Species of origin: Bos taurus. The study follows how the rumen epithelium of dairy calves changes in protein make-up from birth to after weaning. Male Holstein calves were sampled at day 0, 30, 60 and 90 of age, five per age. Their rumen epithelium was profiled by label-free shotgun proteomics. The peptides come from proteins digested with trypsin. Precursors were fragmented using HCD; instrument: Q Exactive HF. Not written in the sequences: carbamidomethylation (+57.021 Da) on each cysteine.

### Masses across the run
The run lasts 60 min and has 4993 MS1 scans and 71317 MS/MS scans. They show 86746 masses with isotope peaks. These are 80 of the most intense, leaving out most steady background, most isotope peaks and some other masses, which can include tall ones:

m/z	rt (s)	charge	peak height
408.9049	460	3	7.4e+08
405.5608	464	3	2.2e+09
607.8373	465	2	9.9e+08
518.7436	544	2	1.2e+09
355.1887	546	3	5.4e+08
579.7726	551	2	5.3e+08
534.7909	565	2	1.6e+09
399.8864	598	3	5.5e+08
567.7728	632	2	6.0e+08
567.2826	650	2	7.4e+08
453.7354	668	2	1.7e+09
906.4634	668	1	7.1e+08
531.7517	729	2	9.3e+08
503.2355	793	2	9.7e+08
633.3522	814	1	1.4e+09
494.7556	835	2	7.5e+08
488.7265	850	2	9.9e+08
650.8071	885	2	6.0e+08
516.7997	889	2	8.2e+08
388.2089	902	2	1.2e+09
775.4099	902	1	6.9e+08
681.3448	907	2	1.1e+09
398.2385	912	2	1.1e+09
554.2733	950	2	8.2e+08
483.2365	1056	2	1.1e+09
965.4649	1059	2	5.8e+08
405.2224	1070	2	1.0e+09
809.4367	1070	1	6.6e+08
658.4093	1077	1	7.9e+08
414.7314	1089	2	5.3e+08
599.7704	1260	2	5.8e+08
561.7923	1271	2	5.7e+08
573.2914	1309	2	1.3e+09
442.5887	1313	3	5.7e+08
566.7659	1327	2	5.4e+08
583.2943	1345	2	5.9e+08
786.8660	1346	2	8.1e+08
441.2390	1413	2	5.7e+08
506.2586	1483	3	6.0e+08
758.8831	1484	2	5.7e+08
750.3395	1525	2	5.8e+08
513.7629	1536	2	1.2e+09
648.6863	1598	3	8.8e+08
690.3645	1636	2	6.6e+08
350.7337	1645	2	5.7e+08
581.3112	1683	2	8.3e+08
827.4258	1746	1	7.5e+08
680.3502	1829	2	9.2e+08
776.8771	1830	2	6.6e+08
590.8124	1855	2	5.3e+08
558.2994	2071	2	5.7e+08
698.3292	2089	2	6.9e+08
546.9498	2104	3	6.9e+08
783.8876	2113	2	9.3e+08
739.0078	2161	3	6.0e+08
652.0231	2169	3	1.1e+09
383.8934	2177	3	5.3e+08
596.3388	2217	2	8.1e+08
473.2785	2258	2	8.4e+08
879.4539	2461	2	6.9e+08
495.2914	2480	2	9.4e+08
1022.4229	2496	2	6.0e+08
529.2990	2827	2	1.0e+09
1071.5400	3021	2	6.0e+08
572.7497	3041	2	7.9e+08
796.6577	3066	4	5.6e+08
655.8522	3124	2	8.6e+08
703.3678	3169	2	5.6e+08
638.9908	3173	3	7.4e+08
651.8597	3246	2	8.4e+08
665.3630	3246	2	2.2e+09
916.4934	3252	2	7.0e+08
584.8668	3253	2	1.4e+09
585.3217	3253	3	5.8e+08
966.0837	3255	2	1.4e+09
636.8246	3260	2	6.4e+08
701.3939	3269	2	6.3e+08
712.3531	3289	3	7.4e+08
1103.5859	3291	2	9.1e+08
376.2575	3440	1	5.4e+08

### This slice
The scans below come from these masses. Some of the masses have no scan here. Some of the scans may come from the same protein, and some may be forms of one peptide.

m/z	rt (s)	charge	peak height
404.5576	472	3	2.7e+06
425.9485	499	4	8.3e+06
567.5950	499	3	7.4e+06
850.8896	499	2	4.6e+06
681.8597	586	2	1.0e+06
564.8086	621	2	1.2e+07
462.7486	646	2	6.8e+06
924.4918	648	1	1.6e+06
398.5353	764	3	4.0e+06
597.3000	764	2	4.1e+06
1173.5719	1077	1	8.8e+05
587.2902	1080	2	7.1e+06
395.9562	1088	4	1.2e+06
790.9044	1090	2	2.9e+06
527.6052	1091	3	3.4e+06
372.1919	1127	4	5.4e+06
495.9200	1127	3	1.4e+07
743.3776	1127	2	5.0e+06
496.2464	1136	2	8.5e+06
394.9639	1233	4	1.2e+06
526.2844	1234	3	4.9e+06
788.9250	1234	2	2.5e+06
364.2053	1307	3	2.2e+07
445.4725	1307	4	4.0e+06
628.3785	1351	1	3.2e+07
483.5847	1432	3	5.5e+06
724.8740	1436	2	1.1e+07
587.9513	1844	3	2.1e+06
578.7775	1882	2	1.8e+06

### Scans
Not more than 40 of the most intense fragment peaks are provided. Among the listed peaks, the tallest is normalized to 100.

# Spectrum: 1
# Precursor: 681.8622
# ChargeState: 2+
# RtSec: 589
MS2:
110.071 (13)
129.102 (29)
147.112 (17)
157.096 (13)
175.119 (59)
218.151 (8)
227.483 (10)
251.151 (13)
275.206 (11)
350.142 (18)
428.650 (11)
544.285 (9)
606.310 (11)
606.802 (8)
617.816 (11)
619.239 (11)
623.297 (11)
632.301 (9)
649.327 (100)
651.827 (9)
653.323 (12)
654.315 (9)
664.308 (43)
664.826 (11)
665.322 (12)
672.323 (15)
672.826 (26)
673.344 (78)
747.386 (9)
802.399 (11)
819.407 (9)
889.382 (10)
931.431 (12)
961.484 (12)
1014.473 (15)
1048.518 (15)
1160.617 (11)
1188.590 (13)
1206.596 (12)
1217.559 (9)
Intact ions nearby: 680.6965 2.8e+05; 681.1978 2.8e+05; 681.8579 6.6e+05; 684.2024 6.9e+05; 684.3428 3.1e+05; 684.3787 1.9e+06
Best match: KFREEEQQLR (confident)
Identified fragments: 175.12 is y1, 544.29 is y8 2+, 617.82 is y9 2+, 673.34 is p-NH3 2+, 802.40 is y6, 819.41 is b6, 931.43 is y7, 1188.59 is b9

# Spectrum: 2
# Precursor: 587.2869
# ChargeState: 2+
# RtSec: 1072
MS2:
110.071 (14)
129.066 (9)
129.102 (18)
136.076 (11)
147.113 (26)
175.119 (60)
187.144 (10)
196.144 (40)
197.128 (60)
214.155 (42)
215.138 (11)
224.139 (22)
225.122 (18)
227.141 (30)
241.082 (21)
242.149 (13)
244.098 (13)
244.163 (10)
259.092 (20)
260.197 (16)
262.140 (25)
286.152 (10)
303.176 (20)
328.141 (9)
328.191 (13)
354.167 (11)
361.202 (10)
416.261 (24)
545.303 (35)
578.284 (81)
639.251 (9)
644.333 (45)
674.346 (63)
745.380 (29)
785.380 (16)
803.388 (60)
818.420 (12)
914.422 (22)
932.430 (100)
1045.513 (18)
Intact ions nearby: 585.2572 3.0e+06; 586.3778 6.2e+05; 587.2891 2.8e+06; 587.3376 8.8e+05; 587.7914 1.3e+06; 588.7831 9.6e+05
Best match: QLEEEELQR (confident)
Identified fragments: 175.12 is y1, 214.16 is a2, 224.14 is b2-H2O, 225.12 is b2-NH3, 241.08 is EE-H2O internal, 242.15 is b2, 259.09 is EE internal, 286.15 is y2-NH3, 303.18 is y2, 354.17 is b3-NH3, 416.26 is y3, 545.30 is y4, 578.28 is p-H2O 2+, 674.35 is y5, 785.38 is y6-H2O, 803.39 is y6, 914.42 is y7-H2O, 932.43 is y7, 1045.51 is y8

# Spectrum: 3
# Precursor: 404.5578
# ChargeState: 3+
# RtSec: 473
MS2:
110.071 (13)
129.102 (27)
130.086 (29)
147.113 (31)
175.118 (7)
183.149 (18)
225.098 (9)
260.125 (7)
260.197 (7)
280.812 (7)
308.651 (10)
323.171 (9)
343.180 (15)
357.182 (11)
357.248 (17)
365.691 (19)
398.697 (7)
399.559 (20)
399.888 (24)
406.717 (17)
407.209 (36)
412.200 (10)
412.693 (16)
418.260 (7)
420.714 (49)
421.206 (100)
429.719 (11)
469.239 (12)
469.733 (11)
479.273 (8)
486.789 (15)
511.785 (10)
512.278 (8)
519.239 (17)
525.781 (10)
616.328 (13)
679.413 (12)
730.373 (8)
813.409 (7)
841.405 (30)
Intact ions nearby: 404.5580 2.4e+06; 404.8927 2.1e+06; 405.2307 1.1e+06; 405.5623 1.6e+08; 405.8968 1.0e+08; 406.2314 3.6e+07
Best match: RQEREPQLR (tentative)
Identified fragments: 175.12 is y1

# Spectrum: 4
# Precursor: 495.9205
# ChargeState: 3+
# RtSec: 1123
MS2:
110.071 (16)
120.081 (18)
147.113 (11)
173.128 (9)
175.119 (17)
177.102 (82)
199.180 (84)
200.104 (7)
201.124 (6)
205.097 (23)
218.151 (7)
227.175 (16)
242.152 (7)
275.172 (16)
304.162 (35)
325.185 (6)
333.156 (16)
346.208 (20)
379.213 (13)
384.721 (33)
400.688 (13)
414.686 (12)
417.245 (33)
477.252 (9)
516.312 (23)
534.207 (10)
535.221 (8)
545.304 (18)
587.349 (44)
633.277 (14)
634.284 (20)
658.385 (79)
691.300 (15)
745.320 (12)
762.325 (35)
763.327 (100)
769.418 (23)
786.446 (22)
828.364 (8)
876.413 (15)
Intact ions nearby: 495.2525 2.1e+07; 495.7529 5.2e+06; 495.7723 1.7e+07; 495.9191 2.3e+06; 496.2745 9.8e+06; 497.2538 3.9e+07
Best match: FREEEHLLQER (confident)
Identified fragments: 110.07 is H immonium, 120.08 is F immonium, 175.12 is y1, 304.16 is y2, 414.69 is b6 2+, 545.30 is y4, 658.39 is y5, 691.30 is b5, 828.36 is b6
Likely co-fragmented peptide: GFQAAVAAGAK [z=2] - 147.11 is y1, 205.10 is b2, 218.15 is y2, 275.17 is y3, 333.16 is b3, 346.21 is y4, 417.25 is y5, 516.31 is y6, 587.35 is y7, 786.45 is y9

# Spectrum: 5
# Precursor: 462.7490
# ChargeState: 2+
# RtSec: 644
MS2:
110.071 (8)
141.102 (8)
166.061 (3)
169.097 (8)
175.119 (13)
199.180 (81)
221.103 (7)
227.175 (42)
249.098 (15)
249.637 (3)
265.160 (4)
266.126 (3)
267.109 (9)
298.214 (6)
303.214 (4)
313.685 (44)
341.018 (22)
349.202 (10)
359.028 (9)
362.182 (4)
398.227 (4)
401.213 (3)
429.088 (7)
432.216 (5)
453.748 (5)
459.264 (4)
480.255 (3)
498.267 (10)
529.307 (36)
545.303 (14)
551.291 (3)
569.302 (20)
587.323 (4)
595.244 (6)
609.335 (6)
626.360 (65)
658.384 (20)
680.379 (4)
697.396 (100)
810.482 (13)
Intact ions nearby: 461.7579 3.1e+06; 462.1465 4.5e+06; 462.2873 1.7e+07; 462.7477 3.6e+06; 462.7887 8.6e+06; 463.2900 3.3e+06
Relative to scan 4, the neutral mass is about 561.26 Da lighter. The peaks in common include that scan's y1, y4 and y5. Shifted by that mass: that scan's b6 to 267.11 (b2 here).
Best match: EHLLQER (confident)
Identified fragments: 110.07 is H immonium, 175.12 is y1, 249.10 is b2-H2O, 267.11 is b2, 362.18 is b3-H2O, 398.23 is y6 2+, 432.22 is y3, 453.75 is p-H2O 2+, 545.30 is y4, 658.38 is y5

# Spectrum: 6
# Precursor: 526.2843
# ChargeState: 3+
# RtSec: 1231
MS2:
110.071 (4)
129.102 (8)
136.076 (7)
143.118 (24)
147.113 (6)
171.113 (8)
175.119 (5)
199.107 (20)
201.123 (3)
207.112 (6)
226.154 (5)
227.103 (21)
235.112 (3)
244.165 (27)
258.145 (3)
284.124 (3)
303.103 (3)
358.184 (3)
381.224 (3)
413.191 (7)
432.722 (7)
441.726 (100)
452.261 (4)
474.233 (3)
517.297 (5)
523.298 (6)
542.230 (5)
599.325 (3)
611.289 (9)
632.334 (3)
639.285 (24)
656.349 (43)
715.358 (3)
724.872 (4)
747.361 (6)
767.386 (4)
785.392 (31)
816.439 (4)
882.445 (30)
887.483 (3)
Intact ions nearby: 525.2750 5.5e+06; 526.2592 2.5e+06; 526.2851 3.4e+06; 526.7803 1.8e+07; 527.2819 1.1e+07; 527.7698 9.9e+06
Best match: KFREEEQLLQEK (fairly confident)
Identified fragments: 129.10 is y1-H2O, 147.11 is y1, 258.15 is y2-H2O, 474.23 is b7 2+, 517.30 is y4, 724.87 is y11 2+, 887.48 is y7

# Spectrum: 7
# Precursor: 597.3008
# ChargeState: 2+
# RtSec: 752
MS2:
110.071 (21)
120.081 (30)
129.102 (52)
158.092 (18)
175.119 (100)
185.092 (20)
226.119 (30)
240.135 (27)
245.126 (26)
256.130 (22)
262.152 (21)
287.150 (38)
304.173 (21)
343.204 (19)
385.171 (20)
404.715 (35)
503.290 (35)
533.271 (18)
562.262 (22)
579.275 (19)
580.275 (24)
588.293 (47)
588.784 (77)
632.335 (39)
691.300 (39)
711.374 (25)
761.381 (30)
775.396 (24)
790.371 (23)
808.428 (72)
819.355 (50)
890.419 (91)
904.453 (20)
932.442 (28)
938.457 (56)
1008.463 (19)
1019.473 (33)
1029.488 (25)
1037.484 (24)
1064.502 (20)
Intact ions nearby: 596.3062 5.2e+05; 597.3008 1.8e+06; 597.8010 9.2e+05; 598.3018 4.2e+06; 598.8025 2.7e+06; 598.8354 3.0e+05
Best match: FREEEQLSR (confident)
Identified fragments: 120.08 is F immonium, 158.09 is y1-NH3, 175.12 is y1, 245.13 is y2-NH3, 262.15 is y2, 287.15 is b2-NH3, 304.17 is b2, 503.29 is y4, 562.26 is b4, 588.29 is p-H2O 2+, 588.78 is p-NH3 2+, 632.34 is y5, 691.30 is b5, 761.38 is y6, 819.36 is b6, 890.42 is y7, 904.45 is a7, 932.44 is b7, 1019.47 is b8, 1029.49 is y8-NH3

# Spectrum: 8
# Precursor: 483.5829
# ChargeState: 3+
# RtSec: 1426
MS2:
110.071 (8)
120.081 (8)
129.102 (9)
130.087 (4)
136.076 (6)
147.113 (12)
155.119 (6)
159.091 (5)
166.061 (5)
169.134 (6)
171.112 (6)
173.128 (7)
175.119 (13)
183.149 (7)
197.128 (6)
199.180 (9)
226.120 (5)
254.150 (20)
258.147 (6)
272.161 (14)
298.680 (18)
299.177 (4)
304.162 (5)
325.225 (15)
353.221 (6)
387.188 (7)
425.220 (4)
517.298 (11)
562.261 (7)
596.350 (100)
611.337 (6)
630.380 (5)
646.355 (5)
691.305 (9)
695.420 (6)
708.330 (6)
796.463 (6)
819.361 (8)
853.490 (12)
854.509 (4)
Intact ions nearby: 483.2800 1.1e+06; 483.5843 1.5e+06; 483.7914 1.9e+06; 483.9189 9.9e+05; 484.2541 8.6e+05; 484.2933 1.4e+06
Best match: FREEEQLLQEK (confident)
Identified fragments: 120.08 is F immonium, 129.10 is y1-H2O, 130.09 is y1-NH3, 147.11 is y1, 258.15 is y2-H2O, 387.19 is y3-NH3, 517.30 is y4, 562.26 is b4, 630.38 is y5, 691.31 is b5, 819.36 is b6

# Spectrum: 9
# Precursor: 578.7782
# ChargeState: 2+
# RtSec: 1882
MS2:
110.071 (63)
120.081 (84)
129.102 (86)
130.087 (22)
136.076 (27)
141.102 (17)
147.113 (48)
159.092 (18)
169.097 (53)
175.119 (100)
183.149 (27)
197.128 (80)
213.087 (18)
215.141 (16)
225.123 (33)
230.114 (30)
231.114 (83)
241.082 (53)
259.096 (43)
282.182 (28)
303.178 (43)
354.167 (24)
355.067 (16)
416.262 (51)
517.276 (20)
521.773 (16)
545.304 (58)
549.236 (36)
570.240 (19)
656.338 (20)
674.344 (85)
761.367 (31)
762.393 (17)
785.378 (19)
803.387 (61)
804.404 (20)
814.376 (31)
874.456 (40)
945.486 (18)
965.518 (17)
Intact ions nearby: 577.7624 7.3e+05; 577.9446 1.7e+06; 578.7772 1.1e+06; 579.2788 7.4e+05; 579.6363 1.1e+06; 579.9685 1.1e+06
Relative to scan 2, this peptide measures about 17.02 Da lighter. The peaks in common include scan 2's y1, y2, y3, y4, y5 and y6.
Best match: [Gln->pyro-Glu]-QLEEEELQR (confident)
Identified fragments: 175.12 is y1, 197.13 is a2, 225.12 is b2, 303.18 is y2, 354.17 is b3, 416.26 is y3, 545.30 is y4, 656.34 is y5-H2O, 674.34 is y5, 785.38 is y6-H2O, 803.39 is y6

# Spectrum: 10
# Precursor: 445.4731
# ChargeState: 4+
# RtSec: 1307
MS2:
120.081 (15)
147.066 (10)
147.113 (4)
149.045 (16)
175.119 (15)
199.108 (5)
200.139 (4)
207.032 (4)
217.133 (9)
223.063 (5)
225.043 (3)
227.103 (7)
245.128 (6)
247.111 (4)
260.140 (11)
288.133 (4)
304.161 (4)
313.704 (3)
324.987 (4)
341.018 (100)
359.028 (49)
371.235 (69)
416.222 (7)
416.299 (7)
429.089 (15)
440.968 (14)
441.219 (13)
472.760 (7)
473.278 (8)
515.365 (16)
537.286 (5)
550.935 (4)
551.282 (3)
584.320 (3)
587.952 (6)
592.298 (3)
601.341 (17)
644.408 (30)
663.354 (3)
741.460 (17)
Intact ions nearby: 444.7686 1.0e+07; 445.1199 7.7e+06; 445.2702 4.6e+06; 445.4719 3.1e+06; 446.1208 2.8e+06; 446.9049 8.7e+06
Best match: QYREEELLREEER (fairly confident)
Identified fragments: 175.12 is y1, 304.16 is y2, 416.22 is y6 2+, 440.97 is p-H2O 4+, 441.22 is p-NH3 4+, 472.76 is y7 2+, 537.29 is y8 2+, 550.94 is y12 3+
Likely co-fragmented peptide: FPEVLKR [z=2] - 245.13 is b2, 416.30 is y3, 515.37 is y4, 644.41 is y5, 741.46 is y6

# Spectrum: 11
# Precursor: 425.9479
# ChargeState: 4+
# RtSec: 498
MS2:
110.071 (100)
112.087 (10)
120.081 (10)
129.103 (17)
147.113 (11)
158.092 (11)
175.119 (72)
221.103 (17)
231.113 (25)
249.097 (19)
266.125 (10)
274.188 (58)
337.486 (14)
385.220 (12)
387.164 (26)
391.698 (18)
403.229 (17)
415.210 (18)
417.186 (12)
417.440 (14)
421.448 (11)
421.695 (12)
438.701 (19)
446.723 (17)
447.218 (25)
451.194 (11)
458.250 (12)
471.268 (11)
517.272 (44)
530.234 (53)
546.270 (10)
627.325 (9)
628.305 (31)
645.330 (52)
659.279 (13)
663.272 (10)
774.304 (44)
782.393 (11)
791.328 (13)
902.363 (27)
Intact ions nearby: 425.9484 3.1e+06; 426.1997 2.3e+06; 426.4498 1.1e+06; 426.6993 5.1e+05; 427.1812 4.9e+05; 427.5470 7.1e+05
Best match: QFRDEDQHQNEVR (confident)
Identified fragments: 110.07 is H immonium, 112.09 is R-NH3 immonium, 120.08 is F immonium, 158.09 is y1-NH3, 175.12 is y1, 266.13 is QH internal, 274.19 is y2, 385.22 is y3-H2O, 387.16 is b6-H2O 2+, 391.70 is y6 2+, 403.23 is y3, 415.21 is b3-NH3, 421.45 is p-H2O 4+, 421.70 is p-NH3 4+, 446.72 is y7-H2O 2+, 447.22 is y7-NH3 2+, 451.19 is b7-H2O 2+, 517.27 is y4, 530.23 is b4-NH3, 627.33 is y5-H2O, 628.31 is y5-NH3, 645.33 is y5, 659.28 is b5-NH3, 774.30 is b6-NH3, 782.39 is y6, 791.33 is b6, 902.36 is b7-NH3

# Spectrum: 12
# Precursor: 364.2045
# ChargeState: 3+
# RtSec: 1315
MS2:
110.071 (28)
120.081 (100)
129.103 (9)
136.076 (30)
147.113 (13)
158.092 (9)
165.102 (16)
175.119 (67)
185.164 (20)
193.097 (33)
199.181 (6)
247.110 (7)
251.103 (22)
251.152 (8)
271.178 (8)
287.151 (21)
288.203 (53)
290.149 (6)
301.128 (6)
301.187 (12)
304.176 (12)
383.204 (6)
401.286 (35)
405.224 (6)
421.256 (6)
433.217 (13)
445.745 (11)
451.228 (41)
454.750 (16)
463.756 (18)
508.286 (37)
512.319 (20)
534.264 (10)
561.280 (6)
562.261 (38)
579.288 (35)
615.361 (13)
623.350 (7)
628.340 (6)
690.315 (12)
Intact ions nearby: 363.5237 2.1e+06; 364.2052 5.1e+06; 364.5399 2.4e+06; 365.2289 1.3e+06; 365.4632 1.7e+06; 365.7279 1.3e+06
Best match: FREEQLLR (confident)
Identified fragments: 120.08 is F immonium, 158.09 is y1-NH3, 175.12 is y1, 271.18 is y2-NH3, 287.15 is b2-NH3, 288.20 is y2, 304.18 is b2, 401.29 is y3, 405.22 is a3, 433.22 is b3, 463.76 is y7-NH3 2+, 512.32 is y4-NH3, 534.26 is a4, 562.26 is b4, 690.32 is b5

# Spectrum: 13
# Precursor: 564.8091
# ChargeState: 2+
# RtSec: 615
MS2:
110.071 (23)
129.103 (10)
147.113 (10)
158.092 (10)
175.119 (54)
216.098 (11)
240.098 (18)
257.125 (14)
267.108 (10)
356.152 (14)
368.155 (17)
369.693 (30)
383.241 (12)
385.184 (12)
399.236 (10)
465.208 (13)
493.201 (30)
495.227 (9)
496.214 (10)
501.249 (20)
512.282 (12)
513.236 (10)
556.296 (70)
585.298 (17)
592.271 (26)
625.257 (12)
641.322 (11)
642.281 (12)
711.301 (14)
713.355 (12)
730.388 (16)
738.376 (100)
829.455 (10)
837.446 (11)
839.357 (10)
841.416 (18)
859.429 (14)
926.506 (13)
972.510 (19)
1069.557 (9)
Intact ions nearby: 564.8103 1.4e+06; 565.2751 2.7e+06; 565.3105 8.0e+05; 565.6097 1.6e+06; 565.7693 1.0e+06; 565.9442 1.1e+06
Best match: RLEGEQQLR (confident)
Identified fragments: 158.09 is y1-NH3, 175.12 is y1, 399.24 is b3, 556.30 is p-NH3 2+, 585.30 is b5, 713.36 is b6, 730.39 is y6, 841.42 is b7, 859.43 is y7, 972.51 is y8
Likely co-fragmented peptide: QQQQESQVPEEHVK [z=3] - 147.11 is y1, 257.13 is b2, 383.24 is y3, 385.18 is b3, 512.28 is y4, 641.32 is y5, 642.28 is b5, 738.38 is y6, 837.45 is y7

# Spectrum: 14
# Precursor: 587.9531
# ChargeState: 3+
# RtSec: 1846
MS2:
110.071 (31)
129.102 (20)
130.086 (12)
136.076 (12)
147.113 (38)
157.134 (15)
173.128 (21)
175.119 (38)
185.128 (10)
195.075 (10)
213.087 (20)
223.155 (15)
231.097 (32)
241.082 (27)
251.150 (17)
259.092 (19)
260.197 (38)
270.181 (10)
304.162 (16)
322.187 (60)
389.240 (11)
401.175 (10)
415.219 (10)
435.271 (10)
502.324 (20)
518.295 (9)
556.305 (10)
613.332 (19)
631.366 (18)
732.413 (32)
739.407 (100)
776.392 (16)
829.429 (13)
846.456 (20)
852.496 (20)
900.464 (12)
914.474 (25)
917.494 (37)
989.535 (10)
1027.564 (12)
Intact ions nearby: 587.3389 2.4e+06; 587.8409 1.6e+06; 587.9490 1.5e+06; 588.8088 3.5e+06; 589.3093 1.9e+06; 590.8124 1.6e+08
Best match: [Gln->pyro-Glu]-QYREEELLREEER (tentative); or EQEHSSM[Oxidation]KASLEELK (doubtful)
Identified fragments (best match): 136.08 is Y immonium, 175.12 is y1, 304.16 is y2

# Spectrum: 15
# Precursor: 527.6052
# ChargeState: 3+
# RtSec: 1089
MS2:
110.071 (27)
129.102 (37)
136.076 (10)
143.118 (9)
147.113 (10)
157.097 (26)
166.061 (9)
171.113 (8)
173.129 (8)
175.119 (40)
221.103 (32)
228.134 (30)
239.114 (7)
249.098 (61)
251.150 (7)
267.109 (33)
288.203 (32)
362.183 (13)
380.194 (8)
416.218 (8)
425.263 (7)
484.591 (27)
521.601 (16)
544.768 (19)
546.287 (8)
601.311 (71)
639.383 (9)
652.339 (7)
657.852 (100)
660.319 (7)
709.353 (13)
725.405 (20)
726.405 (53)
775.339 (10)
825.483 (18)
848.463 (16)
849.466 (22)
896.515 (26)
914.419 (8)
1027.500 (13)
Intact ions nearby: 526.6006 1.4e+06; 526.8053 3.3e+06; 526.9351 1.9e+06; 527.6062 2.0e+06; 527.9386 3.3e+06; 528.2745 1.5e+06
Best match: EHLLQEREEELR (confident)
Identified fragments: 110.07 is H immonium, 175.12 is y1, 239.11 is a2, 249.10 is b2-H2O, 251.15 is HL internal, 267.11 is b2, 288.20 is y2, 362.18 is b3-H2O, 380.19 is b3, 416.22 is y6 2+, 484.59 is y11 3+, 521.60 is p-H2O 3+, 544.77 is y8 2+, 546.29 is y4, 601.31 is y9 2+, 657.85 is y10 2+

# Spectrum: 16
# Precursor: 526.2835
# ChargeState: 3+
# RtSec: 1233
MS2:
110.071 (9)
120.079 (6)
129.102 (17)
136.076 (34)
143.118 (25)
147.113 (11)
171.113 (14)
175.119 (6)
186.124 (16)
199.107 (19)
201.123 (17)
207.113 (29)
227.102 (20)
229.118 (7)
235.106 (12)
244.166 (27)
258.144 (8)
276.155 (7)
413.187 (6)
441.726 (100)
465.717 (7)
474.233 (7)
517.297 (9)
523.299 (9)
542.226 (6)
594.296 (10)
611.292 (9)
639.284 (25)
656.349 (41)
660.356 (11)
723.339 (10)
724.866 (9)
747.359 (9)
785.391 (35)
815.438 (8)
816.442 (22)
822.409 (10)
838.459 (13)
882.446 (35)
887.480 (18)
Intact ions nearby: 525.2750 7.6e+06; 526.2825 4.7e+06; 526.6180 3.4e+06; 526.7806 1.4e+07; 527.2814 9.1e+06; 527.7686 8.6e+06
The same precursor as scan 6 and at about the same time. The peaks in common include scan 6's b7 2+, y1, y4, y7 and y11 2+.
Best match: KFREEEQLLQEK (fairly confident)
Identified fragments: 120.08 is F immonium, 129.10 is y1-H2O, 147.11 is y1, 258.14 is y2-H2O, 276.16 is y2, 465.72 is b7-NH3 2+, 474.23 is b7 2+, 517.30 is y4, 724.87 is y11 2+, 887.48 is y7

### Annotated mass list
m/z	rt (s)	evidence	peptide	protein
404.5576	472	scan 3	RQEREPQLR (uncertain)	TCHH, if the peptide is right
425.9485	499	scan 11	QFRDEDQHQNEVR	TCHH
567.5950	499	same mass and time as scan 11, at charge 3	QFRDEDQHQNEVR	TCHH
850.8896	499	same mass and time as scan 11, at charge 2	QFRDEDQHQNEVR	TCHH
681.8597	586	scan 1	KFREEEQQLR	TCHH
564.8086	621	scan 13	RLEGEQQLR	TCHH
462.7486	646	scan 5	EHLLQER	TCHH
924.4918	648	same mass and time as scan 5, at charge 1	EHLLQER	TCHH
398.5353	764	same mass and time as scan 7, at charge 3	FREEEQLSR	TCHH
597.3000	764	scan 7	FREEEQLSR	TCHH
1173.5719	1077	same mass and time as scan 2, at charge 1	QLEEEELQR	TCHH
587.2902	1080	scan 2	QLEEEELQR	TCHH
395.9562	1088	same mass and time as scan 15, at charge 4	EHLLQEREEELR	TCHH
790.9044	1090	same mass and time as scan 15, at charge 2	EHLLQEREEELR	TCHH
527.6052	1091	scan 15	EHLLQEREEELR	TCHH
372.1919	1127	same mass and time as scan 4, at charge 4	FREEEHLLQER	TCHH
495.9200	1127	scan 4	FREEEHLLQER	TCHH
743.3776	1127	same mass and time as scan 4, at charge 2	FREEEHLLQER	TCHH
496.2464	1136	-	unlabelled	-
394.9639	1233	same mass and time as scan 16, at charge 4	KFREEEQLLQEK	TCHH
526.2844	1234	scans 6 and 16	KFREEEQLLQEK	TCHH
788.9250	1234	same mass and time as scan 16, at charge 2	KFREEEQLLQEK	TCHH
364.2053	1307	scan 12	FREEQLLR	TCHH
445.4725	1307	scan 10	QYREEELLREEER	TCHH
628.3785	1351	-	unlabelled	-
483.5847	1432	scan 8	FREEEQLLQEK	TCHH
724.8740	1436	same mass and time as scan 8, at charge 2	FREEEQLLQEK	TCHH
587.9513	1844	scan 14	[Gln->pyro-Glu]-QYREEELLREEER (uncertain)	TCHH, if the peptide is right
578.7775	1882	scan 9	[Gln->pyro-Glu]-QLEEEELQR	TCHH

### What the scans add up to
- Scans 1, 2, 4, 5, 6, 7, 8, 9, 10, 11, 12, 13, 15 and 16: 12 peptides of Trichohyalin (TCHH, A0A3Q1LZM5). These scans cover residues 584-596, 620-628, 634-646, 752-760, 767-775, 782-792, 804-813, 829-836, 870-881 and 962-973 of its 1414 residues. Scans 3 and 14 may belong here too.